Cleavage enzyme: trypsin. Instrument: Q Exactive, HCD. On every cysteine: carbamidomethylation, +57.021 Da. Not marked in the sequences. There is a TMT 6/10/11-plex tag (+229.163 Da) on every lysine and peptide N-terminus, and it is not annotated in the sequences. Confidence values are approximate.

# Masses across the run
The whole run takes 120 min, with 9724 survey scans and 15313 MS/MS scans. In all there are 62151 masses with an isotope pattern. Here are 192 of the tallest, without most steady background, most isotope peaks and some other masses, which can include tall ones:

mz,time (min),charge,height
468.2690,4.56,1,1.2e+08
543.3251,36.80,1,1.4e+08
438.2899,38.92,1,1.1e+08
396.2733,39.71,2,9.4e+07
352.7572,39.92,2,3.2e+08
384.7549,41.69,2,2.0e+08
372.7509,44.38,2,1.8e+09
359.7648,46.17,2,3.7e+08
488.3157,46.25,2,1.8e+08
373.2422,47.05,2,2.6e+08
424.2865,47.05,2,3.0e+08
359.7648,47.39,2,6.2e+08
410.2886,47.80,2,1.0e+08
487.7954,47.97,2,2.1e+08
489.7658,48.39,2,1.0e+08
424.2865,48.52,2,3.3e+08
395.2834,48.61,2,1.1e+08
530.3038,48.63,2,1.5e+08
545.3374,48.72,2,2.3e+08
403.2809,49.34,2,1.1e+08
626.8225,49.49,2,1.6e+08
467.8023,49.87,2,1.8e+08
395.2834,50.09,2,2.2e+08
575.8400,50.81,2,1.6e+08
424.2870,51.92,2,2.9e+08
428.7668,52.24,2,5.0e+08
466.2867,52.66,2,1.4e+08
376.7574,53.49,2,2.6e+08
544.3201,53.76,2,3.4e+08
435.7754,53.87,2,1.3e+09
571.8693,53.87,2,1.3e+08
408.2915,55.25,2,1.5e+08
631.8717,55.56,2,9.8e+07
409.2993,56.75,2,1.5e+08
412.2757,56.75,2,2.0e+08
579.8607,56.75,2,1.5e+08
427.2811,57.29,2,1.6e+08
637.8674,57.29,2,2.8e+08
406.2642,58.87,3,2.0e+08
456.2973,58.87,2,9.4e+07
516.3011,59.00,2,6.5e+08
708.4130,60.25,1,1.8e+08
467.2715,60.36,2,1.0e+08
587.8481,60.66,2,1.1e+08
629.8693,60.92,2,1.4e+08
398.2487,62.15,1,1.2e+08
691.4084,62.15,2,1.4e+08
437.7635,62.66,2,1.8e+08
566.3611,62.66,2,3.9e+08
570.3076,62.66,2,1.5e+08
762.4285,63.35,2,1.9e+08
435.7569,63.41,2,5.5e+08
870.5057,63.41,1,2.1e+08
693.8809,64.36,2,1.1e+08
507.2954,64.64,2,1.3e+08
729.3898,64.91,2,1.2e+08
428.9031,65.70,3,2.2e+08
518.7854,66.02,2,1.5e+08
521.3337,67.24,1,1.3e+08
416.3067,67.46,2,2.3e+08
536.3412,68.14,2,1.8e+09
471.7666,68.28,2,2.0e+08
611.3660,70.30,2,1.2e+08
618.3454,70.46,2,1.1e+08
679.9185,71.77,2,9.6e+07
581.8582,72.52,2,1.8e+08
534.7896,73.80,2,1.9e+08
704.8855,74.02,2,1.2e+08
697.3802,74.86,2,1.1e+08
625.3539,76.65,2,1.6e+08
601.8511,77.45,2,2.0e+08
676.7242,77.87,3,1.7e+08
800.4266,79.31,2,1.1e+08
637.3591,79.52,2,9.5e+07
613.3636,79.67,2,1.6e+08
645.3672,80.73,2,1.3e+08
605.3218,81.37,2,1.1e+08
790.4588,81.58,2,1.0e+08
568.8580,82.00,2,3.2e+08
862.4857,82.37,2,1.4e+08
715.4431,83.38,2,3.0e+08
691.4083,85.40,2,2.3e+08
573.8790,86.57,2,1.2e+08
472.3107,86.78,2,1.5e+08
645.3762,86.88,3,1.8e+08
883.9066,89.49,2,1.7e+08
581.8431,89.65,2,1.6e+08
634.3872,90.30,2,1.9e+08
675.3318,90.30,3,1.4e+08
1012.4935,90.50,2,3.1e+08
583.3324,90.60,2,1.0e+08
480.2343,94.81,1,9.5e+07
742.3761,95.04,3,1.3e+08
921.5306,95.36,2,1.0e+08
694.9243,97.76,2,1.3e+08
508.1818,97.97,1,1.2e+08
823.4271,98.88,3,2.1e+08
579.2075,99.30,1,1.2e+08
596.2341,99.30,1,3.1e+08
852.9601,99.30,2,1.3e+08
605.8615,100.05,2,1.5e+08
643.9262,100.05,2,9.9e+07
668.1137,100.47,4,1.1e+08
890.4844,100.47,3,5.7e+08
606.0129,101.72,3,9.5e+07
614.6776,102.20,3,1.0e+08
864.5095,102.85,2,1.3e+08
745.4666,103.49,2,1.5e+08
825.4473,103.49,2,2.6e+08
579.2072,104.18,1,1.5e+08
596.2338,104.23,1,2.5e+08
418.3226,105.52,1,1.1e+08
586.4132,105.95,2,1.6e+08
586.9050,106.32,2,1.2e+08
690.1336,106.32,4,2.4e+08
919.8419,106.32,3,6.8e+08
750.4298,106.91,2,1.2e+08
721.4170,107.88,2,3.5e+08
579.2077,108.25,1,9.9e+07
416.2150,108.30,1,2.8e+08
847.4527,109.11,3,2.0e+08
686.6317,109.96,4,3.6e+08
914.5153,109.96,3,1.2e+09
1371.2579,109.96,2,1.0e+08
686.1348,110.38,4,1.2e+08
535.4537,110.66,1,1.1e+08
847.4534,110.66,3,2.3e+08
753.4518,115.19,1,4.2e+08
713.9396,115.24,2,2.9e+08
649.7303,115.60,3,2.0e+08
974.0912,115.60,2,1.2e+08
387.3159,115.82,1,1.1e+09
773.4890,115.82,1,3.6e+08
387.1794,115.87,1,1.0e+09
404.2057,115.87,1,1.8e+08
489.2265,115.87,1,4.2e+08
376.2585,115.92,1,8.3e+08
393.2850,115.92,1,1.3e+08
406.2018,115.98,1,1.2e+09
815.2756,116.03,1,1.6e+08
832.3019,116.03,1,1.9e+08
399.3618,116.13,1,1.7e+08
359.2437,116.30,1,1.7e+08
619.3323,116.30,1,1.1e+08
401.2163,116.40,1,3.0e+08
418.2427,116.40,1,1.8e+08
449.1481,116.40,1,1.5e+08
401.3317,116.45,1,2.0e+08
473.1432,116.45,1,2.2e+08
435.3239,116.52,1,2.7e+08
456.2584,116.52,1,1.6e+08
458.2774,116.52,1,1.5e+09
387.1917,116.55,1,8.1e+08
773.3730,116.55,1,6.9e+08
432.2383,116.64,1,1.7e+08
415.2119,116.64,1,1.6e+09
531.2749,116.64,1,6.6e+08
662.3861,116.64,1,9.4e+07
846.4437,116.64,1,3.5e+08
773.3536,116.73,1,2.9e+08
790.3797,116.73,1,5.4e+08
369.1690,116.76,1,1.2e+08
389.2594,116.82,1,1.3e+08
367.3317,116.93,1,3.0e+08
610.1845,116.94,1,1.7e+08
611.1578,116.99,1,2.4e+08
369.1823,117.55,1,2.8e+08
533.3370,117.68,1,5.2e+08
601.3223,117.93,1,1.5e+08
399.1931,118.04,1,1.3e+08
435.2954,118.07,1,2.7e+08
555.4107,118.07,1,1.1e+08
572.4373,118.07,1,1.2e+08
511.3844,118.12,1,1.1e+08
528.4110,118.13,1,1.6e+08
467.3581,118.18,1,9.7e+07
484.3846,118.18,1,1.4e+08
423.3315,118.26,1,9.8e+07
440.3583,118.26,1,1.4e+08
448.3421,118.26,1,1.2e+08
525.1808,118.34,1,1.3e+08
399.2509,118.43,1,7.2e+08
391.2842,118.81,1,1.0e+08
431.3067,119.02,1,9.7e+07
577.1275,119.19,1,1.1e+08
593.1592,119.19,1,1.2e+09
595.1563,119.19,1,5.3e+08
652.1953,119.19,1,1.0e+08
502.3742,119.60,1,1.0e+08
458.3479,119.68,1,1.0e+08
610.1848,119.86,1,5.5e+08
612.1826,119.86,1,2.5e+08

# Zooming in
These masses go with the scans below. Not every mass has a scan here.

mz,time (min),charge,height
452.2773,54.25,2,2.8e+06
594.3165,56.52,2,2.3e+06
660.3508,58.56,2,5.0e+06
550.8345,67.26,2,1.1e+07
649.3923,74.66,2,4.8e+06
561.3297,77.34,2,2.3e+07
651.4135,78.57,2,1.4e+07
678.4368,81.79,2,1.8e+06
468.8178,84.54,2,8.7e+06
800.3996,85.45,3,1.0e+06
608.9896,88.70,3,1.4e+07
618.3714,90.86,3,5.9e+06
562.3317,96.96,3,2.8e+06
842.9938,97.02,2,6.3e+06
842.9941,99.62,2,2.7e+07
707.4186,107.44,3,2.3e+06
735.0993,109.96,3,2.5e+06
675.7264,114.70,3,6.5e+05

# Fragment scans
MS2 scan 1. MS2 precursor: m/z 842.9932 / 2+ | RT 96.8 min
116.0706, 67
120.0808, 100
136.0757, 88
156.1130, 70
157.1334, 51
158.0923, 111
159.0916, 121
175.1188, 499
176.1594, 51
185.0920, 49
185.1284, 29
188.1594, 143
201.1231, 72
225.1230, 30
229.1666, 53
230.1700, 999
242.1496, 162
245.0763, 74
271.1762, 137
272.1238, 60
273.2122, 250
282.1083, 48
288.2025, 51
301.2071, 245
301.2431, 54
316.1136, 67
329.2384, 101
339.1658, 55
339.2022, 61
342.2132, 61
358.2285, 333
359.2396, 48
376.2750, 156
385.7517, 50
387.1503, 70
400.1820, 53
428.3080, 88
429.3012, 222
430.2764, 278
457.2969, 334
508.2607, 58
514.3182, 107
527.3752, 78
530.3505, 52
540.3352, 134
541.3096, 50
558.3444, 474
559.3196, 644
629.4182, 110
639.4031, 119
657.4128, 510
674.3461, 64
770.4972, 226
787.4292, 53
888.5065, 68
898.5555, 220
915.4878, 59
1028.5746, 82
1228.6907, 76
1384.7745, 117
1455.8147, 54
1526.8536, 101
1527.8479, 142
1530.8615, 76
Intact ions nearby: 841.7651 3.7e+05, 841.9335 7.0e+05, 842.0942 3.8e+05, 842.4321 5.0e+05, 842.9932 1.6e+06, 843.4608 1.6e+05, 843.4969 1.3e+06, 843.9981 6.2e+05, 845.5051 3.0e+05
What it could be:
1. AGVTVIQIDEAALR - 99%
Explained peaks:
mz,ion
157.1334,internal-AL-28
158.0923,y1-17
175.1188,y1
185.1284,internal-AL
201.1231,internal-VT
230.1700,cleaved tag
242.1496,internal-IQ
245.0763,internal-DE
271.1762,y2-17
272.1238,internal-EAA
273.2122,a1
288.2025,y2
301.2071,b1
316.1136,internal-DEA
342.2132,y3-17
358.2285,b2
359.2396,y3
387.1503,internal-DEAA
429.3012,a3
430.2764,y4
457.2969,b3
530.3505,a4
540.3352,b4-18
541.3096,y5-18
558.3444,b4
559.3196,y5
629.4182,a5
639.4031,b5-18
657.4128,b5
674.3461,y6
770.4972,b6
787.4292,y7
898.5555,b7
915.4878,y8
1028.5746,y9
1228.6907,y11
1384.7745,y13

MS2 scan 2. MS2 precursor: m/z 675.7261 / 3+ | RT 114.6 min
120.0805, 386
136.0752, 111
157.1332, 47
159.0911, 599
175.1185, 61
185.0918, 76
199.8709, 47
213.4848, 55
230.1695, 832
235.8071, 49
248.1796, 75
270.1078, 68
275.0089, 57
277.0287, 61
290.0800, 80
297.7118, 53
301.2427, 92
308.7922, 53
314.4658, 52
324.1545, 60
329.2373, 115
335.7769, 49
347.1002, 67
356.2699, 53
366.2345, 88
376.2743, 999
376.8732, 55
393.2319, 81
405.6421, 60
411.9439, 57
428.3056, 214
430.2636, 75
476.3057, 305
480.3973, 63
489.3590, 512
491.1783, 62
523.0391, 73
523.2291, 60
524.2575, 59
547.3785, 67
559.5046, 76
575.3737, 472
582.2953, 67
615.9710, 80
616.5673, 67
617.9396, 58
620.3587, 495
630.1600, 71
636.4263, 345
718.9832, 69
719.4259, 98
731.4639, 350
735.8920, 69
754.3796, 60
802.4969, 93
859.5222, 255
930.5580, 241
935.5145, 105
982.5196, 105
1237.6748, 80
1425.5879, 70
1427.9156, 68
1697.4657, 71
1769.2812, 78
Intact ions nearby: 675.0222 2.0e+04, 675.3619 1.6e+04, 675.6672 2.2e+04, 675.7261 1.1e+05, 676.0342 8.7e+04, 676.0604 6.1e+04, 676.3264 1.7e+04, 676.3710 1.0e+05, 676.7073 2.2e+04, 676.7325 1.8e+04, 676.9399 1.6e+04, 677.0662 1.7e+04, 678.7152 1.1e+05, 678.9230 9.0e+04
What it could be:
1. VFVVGAGALGCEFLK - 99%
Explained peaks:
mz,ion
120.0805,F immonium
230.1695,cleaved tag
290.0800,internal-CE
301.2427,a1
329.2373,b1
347.1002,internal-GCE
376.2743,y1
476.3057,b2
489.3590,y2
547.3785,a3
575.3737,b3
636.4263,y3
731.4639,b5
802.4969,b6
859.5222,b7
930.5580,b8
982.5196,y6

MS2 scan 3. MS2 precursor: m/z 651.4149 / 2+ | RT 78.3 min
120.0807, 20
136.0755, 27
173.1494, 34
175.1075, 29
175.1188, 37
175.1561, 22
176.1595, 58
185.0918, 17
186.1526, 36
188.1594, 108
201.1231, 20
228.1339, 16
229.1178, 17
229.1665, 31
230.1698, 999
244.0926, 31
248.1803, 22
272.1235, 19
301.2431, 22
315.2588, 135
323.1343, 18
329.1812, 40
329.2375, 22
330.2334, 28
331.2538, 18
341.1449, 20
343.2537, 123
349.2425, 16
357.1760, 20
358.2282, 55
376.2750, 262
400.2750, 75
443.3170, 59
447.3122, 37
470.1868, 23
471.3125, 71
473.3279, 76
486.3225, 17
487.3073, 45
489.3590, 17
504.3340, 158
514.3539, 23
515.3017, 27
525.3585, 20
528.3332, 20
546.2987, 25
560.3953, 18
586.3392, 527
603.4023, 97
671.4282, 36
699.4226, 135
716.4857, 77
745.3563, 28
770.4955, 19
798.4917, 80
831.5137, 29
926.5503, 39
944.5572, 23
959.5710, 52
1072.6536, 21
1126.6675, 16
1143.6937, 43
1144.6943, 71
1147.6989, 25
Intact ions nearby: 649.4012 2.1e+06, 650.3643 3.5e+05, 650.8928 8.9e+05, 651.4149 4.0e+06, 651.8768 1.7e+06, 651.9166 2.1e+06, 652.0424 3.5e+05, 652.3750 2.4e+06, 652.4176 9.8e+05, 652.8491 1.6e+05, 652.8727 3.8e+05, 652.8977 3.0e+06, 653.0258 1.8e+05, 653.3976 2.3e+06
What it could be:
1. LGADIVQK - 99%
Explained peaks:
mz,ion
201.1231,internal-DI-28
228.1339,internal-VQ
229.1178,internal-DI
230.1698,cleaved tag
244.0926,internal-GAD
315.2588,a1
343.2537,b1
357.1760,internal-GADI
376.2750,y1
400.2750,b2
443.3170,a3
471.3125,b3
486.3225,y2-18
487.3073,y2-17
504.3340,y2
586.3392,b4
603.4023,y3
671.4282,a5
699.4226,b5
716.4857,y4
770.4955,a6
798.4917,b6
831.5137,y5
926.5503,b7
959.5710,y7

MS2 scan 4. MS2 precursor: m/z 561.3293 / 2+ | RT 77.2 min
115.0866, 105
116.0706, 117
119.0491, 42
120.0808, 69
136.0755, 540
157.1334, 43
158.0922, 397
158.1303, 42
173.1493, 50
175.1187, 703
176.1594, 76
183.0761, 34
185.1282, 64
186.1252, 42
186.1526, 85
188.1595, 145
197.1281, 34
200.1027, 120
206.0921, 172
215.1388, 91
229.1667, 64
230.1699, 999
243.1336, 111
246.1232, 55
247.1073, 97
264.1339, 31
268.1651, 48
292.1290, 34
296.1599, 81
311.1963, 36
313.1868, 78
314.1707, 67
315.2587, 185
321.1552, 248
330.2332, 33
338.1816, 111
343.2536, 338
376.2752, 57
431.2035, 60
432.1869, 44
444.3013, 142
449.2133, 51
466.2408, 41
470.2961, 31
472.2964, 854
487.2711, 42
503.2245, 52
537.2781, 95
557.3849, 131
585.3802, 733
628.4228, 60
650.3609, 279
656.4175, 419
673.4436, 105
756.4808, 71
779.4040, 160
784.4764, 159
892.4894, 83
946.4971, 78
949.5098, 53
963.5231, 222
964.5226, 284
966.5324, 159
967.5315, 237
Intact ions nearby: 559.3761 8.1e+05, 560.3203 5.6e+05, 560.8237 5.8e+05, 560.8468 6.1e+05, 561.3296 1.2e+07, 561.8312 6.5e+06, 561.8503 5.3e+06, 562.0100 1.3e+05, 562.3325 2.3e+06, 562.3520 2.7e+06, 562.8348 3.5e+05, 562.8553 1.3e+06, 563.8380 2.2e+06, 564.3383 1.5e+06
What it could be:
1. LELAQYR - 85%
Explained peaks:
mz,ion
136.0755,Y immonium
157.1334,internal-LA-28
158.0922,y1-17
175.1187,y1
185.1282,internal-LA
200.1027,internal-AQ
215.1388,internal-EL-28
230.1699,cleaved tag
243.1336,internal-EL
264.1339,internal-QY-28
292.1290,internal-QY
296.1599,internal-ELA-18
313.1868,internal-LAQ
314.1707,internal-ELA
315.2587,a1
321.1552,y2-17
338.1816,y2
343.2536,b1
444.3013,a2
449.2133,y3-17
466.2408,y3
472.2964,b2
537.2781,y4
557.3849,a3
585.3802,b3
628.4228,a4
650.3609,y5
656.4175,b4
756.4808,a5
779.4040,y6
784.4764,b5

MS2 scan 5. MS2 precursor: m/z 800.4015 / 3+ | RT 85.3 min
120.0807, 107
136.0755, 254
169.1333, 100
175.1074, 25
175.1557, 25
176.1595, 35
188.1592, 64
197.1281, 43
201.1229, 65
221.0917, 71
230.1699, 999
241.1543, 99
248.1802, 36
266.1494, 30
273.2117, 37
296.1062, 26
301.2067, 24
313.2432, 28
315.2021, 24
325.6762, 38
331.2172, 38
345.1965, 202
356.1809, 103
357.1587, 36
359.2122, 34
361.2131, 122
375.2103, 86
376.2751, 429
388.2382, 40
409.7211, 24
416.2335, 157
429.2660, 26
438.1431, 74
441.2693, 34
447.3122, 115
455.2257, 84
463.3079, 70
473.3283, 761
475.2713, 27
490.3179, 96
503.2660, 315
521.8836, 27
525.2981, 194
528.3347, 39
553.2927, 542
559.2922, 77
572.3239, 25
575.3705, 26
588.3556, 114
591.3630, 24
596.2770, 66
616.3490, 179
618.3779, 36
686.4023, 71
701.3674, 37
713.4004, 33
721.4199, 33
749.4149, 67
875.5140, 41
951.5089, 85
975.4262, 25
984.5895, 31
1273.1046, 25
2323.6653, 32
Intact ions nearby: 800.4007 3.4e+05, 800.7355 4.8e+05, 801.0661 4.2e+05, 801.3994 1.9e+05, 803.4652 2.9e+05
What it could be:
1. EGHPVCYNVYGEFQNK - 99%
Explained peaks:
mz,ion
120.0807,F immonium
136.0755,Y immonium
230.1699,cleaved tag
325.6762,b4^2+
331.2172,a1
357.1587,internal-PVC
359.2122,b1
375.2103,b5^2+
376.2751,y1
388.2382,a2
416.2335,b2
438.1431,internal-CYN
455.2257,b6^2+
490.3179,y2
525.2981,a3
553.2927,b3
618.3779,y3
721.4199,a5
749.4149,b5
951.5089,y6

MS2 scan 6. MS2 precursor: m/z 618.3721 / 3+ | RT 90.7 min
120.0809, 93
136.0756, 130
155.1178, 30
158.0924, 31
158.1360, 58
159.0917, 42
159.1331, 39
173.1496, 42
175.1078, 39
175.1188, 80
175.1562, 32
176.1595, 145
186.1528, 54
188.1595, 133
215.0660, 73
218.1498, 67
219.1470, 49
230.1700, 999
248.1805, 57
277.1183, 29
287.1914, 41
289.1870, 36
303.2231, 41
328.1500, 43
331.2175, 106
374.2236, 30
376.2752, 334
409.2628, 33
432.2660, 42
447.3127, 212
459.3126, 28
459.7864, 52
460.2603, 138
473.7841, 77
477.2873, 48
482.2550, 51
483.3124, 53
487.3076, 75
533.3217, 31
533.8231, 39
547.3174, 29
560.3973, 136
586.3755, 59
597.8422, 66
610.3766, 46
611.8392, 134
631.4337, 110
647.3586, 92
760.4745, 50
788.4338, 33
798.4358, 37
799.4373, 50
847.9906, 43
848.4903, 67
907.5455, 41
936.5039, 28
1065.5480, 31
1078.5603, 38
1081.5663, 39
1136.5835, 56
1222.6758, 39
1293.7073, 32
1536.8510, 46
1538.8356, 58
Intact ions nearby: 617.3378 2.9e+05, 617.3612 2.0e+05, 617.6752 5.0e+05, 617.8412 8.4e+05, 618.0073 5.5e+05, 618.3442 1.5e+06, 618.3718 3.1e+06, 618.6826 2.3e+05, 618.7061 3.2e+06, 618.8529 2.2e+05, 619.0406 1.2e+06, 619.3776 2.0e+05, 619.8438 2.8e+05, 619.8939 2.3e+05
What it could be:
1. TEKEFEALAK - 99%
Explained peaks:
mz,ion
120.0809,F immonium
230.1700,cleaved tag
303.2231,a1
331.2175,b1
376.2752,y1
409.2628,b3^2+
432.2660,a2
447.3127,y2
460.2603,b2
473.7841,b4^2+
547.3174,b5^2+
560.3973,y3
611.8392,b6^2+
631.4337,y4
647.3586,b7^2+
760.4745,y5
907.5455,y6
1222.6758,b6
1293.7073,b7

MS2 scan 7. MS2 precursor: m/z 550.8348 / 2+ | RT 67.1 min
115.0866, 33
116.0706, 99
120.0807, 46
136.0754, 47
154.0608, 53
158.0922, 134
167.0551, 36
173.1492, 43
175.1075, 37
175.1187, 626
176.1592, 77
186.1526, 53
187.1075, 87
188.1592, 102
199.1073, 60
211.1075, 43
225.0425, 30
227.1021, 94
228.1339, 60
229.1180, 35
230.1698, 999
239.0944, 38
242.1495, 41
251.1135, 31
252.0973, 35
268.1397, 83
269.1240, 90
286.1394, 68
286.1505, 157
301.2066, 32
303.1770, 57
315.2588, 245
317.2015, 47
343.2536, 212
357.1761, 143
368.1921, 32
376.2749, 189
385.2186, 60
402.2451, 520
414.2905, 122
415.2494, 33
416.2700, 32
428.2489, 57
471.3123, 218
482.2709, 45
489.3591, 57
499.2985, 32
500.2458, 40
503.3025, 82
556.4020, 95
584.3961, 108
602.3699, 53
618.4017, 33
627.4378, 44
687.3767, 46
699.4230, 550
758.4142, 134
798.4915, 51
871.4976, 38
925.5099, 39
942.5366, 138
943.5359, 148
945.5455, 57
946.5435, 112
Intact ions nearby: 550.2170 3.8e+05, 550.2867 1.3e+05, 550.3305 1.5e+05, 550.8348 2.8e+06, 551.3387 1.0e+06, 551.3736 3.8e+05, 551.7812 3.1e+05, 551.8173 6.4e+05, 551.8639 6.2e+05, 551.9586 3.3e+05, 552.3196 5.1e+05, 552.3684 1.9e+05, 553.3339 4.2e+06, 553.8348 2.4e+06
What it could be:
1. IAGLDVQR - 99%
Explained peaks:
mz,ion
158.0922,y1-17
175.1187,y1
228.1339,internal-VQ
229.1180,internal-LD
230.1698,cleaved tag
242.1495,internal-AGL
286.1394,internal-GLD
286.1505,y2-17
303.1770,y2
315.2588,a1
343.2536,b1
357.1761,internal-AGLD
385.2186,y3-17
402.2451,y3
414.2905,b2
471.3123,b3
500.2458,y4-17
556.4020,a4
584.3961,b4
687.3767,y6
699.4230,b5
758.4142,y7
798.4915,b6

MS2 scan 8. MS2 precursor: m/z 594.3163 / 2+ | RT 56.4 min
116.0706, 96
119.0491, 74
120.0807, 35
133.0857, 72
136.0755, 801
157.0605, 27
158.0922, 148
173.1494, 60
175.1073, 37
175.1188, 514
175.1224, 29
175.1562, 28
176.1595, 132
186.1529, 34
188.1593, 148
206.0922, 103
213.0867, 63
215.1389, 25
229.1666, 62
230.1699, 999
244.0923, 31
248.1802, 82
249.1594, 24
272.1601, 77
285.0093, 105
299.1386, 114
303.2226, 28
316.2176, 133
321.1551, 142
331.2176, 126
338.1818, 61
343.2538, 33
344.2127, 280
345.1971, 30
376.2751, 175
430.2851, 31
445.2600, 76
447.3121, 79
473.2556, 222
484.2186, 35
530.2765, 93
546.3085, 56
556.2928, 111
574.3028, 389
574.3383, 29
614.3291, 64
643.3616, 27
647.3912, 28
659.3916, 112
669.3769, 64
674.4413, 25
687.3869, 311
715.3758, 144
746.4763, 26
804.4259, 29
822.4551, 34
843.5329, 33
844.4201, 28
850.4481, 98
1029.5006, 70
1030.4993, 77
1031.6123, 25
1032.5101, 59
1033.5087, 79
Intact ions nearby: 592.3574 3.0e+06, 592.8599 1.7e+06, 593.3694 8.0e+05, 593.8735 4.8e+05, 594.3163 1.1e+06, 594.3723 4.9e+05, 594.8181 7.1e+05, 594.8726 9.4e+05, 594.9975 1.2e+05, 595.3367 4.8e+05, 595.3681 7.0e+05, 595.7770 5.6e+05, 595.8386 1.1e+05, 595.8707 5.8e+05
What it could be:
1. NETLYYR - 99%
Explained peaks:
mz,ion
136.0755,Y immonium
158.0922,y1-17
175.1188,y1
215.1389,internal-TL
230.1699,cleaved tag
316.2176,a1
321.1551,y2-17
338.1818,y2
344.2127,b1
445.2600,a2
473.2556,b2
484.2186,y3-17
546.3085,a3
556.2928,b3-18
574.3028,b3
614.3291,y4
659.3916,a4
669.3769,b4-18
687.3869,b4
715.3758,y5
822.4551,a5
844.4201,y6
850.4481,b5

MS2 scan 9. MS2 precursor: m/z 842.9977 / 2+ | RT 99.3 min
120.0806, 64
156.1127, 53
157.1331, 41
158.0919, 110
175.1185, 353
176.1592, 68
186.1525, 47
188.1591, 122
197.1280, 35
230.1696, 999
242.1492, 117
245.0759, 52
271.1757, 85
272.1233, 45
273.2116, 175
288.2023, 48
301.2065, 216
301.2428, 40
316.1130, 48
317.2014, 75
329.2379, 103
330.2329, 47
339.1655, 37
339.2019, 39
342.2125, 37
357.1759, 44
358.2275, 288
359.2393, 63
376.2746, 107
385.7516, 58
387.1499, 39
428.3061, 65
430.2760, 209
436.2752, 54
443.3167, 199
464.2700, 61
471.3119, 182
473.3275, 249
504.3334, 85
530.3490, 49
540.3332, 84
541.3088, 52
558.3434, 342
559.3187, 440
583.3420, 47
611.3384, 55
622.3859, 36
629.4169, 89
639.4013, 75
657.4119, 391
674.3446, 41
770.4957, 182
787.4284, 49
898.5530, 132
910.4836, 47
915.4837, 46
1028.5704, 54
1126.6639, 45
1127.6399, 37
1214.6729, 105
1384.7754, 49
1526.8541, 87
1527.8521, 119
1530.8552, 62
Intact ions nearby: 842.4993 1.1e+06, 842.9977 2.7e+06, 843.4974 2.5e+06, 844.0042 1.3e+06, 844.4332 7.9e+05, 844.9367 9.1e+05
Same precursor as scan 1, but 3 min later. Recurring here: that scan's y3, y4, y5, y6, y7, y8, y9 and y13.
What it could be:
1. AGVTVIQIDEAALR - 99%
Explained peaks:
mz,ion
158.0919,y1-17
175.1185,y1
230.1696,cleaved tag
242.1492,internal-IQ
245.0759,internal-DE
271.1757,y2-17
272.1233,internal-EAA
273.2116,a1
288.2023,y2
301.2065,b1
316.1130,internal-DEA
330.2329,a2
342.2125,y3-17
357.1759,internal-QID
358.2275,b2
359.2393,y3
387.1499,internal-DEAA
430.2760,y4
530.3490,a4
540.3332,b4-18
541.3088,y5-18
558.3434,b4
559.3187,y5
629.4169,a5
639.4013,b5-18
657.4119,b5
674.3446,y6
770.4957,b6
787.4284,y7
898.5530,b7
915.4837,y8
1028.5704,y9
1126.6639,b9
1127.6399,y10
1384.7754,y13

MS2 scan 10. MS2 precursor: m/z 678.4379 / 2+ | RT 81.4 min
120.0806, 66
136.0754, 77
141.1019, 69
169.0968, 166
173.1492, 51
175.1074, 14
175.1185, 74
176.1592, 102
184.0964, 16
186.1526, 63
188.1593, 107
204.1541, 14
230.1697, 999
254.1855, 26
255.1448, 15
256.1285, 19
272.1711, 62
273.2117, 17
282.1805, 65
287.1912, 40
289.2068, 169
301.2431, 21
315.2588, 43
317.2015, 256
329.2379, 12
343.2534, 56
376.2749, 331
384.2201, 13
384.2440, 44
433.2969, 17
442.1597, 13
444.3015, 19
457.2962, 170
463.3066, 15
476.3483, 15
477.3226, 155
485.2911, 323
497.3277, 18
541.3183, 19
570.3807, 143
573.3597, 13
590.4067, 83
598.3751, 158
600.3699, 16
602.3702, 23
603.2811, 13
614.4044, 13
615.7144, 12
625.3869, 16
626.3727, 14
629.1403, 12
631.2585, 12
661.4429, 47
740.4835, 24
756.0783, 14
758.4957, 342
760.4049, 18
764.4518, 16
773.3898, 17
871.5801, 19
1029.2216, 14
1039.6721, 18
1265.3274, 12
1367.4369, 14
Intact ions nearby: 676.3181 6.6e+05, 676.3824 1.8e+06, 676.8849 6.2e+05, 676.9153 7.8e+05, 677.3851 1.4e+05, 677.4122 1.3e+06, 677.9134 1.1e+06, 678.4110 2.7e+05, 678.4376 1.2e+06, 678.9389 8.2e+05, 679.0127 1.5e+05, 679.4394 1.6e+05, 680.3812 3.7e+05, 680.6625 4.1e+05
What it could be:
1. SPAIPALTK - 99%
Explained peaks:
mz,ion
141.1019,internal-PA-28
169.0968,internal-PA
230.1697,cleaved tag
282.1805,internal-PAI
289.2068,a1
317.2015,b1
376.2749,y1
457.2962,a3
477.3226,y2
485.2911,b3
570.3807,a4
590.4067,y3
598.3751,b4
661.4429,y4
740.4835,y5-18
758.4957,y5
871.5801,y6
1039.6721,y8

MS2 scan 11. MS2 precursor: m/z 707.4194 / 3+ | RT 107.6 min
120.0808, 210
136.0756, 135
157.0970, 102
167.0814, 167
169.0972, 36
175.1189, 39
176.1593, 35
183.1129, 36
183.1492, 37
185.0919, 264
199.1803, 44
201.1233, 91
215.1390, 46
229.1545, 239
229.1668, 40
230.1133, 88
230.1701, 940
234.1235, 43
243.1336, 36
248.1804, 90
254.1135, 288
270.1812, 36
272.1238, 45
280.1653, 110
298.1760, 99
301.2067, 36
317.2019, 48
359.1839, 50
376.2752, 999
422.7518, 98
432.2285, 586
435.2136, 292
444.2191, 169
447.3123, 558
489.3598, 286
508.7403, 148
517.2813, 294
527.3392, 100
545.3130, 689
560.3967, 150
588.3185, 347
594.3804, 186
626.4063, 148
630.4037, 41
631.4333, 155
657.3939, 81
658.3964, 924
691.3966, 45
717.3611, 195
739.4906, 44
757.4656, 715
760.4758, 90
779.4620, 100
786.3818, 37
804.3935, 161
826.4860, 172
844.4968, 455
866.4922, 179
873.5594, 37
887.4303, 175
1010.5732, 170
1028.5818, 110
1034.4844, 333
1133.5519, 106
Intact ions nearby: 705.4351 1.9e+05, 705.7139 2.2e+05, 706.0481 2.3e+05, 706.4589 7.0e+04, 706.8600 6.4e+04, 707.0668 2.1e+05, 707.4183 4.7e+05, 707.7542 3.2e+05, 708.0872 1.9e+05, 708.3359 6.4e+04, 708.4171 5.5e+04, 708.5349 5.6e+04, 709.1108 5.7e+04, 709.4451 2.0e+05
What it could be:
1. SDIIVSPSILSANFAK - 99%
Explained peaks:
mz,ion
120.0808,F immonium
157.0970,internal-SP-28
167.0814,internal-SP-18
183.1129,internal-SI-18
185.0919,internal-SP
201.1233,internal-SI
230.1701,cleaved tag
254.1135,internal-SPS-18
272.1238,internal-SPS
280.1653,internal-PSI-18
298.1760,internal-PSI
317.2019,b1
376.2752,y1
432.2285,b2
447.3123,y2
545.3130,b3
594.3804,y3
630.4037,a4
658.3964,b4
691.3966,y4-17
757.4656,b5
779.4620,y5
826.4860,b6-18
844.4968,b6
866.4922,y6
1010.5732,b8-18
1028.5818,b8

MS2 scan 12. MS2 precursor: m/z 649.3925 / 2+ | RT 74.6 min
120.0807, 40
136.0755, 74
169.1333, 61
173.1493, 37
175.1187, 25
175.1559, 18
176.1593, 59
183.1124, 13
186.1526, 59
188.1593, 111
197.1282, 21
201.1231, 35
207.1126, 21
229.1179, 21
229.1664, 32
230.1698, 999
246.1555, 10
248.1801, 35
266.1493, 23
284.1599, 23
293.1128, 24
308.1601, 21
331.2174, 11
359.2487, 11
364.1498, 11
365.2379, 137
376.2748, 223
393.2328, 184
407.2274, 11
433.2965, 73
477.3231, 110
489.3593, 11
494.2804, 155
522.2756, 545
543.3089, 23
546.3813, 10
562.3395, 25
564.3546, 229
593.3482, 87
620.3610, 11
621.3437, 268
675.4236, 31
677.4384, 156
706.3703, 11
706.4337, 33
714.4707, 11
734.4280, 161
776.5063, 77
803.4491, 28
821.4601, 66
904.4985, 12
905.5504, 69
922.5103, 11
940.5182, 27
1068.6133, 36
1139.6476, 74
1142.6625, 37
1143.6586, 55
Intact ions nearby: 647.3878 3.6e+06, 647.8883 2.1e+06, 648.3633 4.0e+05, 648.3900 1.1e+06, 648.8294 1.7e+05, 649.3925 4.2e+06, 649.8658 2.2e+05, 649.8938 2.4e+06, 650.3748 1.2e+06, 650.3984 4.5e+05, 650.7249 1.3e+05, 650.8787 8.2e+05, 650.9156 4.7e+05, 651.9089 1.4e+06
What it could be:
1. YEVLSTK - 99%
Explained peaks:
mz,ion
136.0755,Y immonium
183.1124,internal-LS-18
201.1231,internal-LS
229.1179,internal-EV
230.1698,cleaved tag
359.2487,y1-17
365.2379,a1
376.2748,y1
393.2328,b1
477.3231,y2
494.2804,a2
522.2756,b2
564.3546,y3
593.3482,a3
621.3437,b3
677.4384,y4
706.4337,a4
734.4280,b4
776.5063,y5
803.4491,b5-18
821.4601,b5
904.4985,b6-18
905.5504,y6
922.5103,b6

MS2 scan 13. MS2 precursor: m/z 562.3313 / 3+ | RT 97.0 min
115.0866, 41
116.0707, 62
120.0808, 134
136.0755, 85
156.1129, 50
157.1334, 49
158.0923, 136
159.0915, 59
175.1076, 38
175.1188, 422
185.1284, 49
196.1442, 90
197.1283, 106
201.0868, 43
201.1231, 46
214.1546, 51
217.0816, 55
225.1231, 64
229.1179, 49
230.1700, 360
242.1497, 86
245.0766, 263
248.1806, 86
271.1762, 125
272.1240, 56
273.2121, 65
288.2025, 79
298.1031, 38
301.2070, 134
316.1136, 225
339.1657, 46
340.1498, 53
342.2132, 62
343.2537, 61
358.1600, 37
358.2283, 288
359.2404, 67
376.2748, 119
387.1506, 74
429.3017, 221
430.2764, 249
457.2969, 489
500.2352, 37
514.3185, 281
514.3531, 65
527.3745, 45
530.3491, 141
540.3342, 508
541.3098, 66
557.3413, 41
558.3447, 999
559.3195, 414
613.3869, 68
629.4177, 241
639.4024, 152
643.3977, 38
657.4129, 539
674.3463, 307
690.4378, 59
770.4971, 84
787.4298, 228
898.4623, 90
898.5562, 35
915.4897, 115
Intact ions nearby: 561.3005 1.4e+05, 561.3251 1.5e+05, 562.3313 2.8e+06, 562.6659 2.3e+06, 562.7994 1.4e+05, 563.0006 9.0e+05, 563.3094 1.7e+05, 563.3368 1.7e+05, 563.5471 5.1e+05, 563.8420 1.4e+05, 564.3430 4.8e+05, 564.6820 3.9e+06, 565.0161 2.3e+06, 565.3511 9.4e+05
Same neutral mass as scan 1, at another charge and at about the same time. Recurring here: that scan's y1, y2, y3, y4, y5, y6, y7 and y8.
What it could be:
1. AGVTVIQIDEAALR - 99%
Explained peaks:
mz,ion
157.1334,internal-AL-28
158.0923,y1-17
175.1188,y1
185.1284,internal-AL
201.0868,internal-EA
201.1231,internal-VT
214.1546,internal-IQ-28
217.0816,internal-DE-28
229.1179,internal-ID
230.1700,cleaved tag
242.1497,internal-IQ
245.0766,internal-DE
271.1762,y2-17
272.1240,internal-EAA
273.2121,a1
288.2025,y2
298.1031,internal-DEA-18
301.2070,b1
316.1136,internal-DEA
340.1498,internal-IDE-18
342.2132,y3-17
358.1600,internal-IDE
358.2283,b2
359.2404,y3
387.1506,internal-DEAA
429.3017,a3
430.2764,y4
457.2969,b3
530.3491,a4
540.3342,b4-18
541.3098,y5-18
558.3447,b4
559.3195,y5
629.4177,a5
639.4024,b5-18
657.4129,b5
674.3463,y6
770.4971,b6
787.4298,y7
898.4623,y8-17
898.5562,b7
915.4897,y8

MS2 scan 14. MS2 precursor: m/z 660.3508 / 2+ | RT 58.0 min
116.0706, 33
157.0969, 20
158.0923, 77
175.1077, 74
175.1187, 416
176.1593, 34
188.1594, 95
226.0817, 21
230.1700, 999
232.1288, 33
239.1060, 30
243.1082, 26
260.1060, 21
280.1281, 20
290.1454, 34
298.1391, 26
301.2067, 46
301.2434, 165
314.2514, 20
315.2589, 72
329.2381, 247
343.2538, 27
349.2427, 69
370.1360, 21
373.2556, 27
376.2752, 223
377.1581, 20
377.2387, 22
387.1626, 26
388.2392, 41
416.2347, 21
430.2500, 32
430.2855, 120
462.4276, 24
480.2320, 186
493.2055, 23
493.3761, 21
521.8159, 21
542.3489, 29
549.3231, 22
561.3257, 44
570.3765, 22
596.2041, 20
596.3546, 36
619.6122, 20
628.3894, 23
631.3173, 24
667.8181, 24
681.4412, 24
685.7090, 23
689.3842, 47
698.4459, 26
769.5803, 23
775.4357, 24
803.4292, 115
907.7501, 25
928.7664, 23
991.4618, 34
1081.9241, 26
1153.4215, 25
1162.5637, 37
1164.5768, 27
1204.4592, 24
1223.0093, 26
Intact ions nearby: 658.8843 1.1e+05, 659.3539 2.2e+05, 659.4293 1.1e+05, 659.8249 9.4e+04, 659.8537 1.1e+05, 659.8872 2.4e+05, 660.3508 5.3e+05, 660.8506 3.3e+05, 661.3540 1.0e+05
What it could be:
1. VTMQNLNDR - 85%
Explained peaks:
mz,ion
158.0923,y1-17
175.1187,y1
230.1700,cleaved tag
290.1454,y2
301.2434,a1
329.2381,b1
387.1626,y3-17
430.2855,b2
561.3257,b3
631.3173,y5
689.3842,b4
775.4357,a5
803.4292,b5
991.4618,y8

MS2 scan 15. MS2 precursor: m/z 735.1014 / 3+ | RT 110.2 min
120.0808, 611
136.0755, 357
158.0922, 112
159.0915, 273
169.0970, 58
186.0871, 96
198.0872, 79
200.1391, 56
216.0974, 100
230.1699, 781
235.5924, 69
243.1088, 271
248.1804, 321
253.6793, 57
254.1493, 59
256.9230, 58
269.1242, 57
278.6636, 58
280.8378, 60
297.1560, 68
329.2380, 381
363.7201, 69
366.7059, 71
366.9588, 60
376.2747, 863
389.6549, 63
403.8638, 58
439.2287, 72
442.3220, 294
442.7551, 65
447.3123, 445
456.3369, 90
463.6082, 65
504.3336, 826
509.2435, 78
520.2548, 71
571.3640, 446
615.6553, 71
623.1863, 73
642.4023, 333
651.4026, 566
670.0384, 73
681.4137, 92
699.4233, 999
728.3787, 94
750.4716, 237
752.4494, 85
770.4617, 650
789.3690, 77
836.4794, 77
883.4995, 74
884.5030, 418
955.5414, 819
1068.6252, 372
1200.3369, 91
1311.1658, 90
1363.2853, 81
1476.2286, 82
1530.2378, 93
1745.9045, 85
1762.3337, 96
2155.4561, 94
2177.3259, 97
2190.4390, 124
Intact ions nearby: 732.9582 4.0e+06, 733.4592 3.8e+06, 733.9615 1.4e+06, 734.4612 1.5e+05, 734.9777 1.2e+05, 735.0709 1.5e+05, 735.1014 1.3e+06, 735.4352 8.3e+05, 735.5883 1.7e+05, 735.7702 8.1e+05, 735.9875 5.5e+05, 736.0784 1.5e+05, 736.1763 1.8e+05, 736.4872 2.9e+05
What it could be:
1. VIEAGANALVAGSAVFGAK - 99%
Explained peaks:
mz,ion
120.0808,F immonium
158.0922,internal-AN-28
186.0871,internal-AN
198.0872,internal-AGS-18
216.0974,internal-AGS
230.1699,cleaved tag
243.1088,internal-GAN
329.2380,b1
376.2747,y1
442.3220,b2
447.3123,y2
504.3336,y3
571.3640,b3
642.4023,b4
651.4026,y4
681.4137,b5-18
699.4233,b5
750.4716,y5
752.4494,b6-18
770.4617,b6
884.5030,b7
955.5414,b8
1068.6252,b9

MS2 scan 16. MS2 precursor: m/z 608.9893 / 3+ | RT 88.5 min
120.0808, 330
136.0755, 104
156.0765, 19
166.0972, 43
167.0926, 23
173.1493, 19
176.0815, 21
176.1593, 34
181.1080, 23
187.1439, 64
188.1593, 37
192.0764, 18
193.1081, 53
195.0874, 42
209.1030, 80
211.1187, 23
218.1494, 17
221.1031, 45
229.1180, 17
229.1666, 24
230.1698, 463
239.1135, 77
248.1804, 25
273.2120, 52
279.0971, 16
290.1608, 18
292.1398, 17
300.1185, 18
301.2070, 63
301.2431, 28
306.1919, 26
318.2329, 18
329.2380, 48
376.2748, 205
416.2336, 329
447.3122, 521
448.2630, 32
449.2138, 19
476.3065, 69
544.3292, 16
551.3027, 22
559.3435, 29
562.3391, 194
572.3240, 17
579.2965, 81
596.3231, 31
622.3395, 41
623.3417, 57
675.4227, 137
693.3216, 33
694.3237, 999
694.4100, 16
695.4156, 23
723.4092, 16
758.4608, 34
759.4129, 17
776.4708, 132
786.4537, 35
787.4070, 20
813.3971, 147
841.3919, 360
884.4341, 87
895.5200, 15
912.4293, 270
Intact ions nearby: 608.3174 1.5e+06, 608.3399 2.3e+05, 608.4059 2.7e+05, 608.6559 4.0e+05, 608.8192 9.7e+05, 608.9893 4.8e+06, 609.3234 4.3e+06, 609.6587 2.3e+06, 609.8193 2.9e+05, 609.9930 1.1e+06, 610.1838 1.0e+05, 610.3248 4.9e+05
What it could be:
1. ADYDFAHTLDAK - 99%
Explained peaks:
mz,ion
120.0808,F immonium
136.0755,Y immonium
181.1080,internal-AH-28
209.1030,internal-AH
211.1187,internal-HT-28
221.1031,internal-HT-18
229.1180,internal-LD
230.1698,cleaved tag
239.1135,internal-HT
273.2120,a1
279.0971,internal-DY
301.2070,b1
376.2748,y1
416.2336,b2
447.3122,y2
448.2630,y6-18^2+
544.3292,y3-18
551.3027,a3
562.3391,y3
579.2965,b3
675.4227,y4
694.3237,b4
758.4608,y5-18
776.4708,y5
813.3971,a5
841.3919,b5
884.4341,a6
895.5200,y6-18
912.4293,b6

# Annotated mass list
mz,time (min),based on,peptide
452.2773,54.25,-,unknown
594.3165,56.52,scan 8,NETLYYR
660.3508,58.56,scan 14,VTMQNLNDR
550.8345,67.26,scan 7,IAGLDVQR
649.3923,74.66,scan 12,YEVLSTK
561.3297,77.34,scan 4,LELAQYR
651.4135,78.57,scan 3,LGADIVQK
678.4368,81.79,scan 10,SPAIPALTK
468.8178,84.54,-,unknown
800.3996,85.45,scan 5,EGHPVCYNVYGEFQNK
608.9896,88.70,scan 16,ADYDFAHTLDAK
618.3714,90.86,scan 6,TEKEFEALAK
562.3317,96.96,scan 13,AGVTVIQIDEAALR
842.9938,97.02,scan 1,AGVTVIQIDEAALR
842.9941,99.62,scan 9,AGVTVIQIDEAALR
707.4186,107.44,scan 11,SDIIVSPSILSANFAK
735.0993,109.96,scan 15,VIEAGANALVAGSAVFGAK
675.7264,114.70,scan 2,VFVVGAGALGCEFLK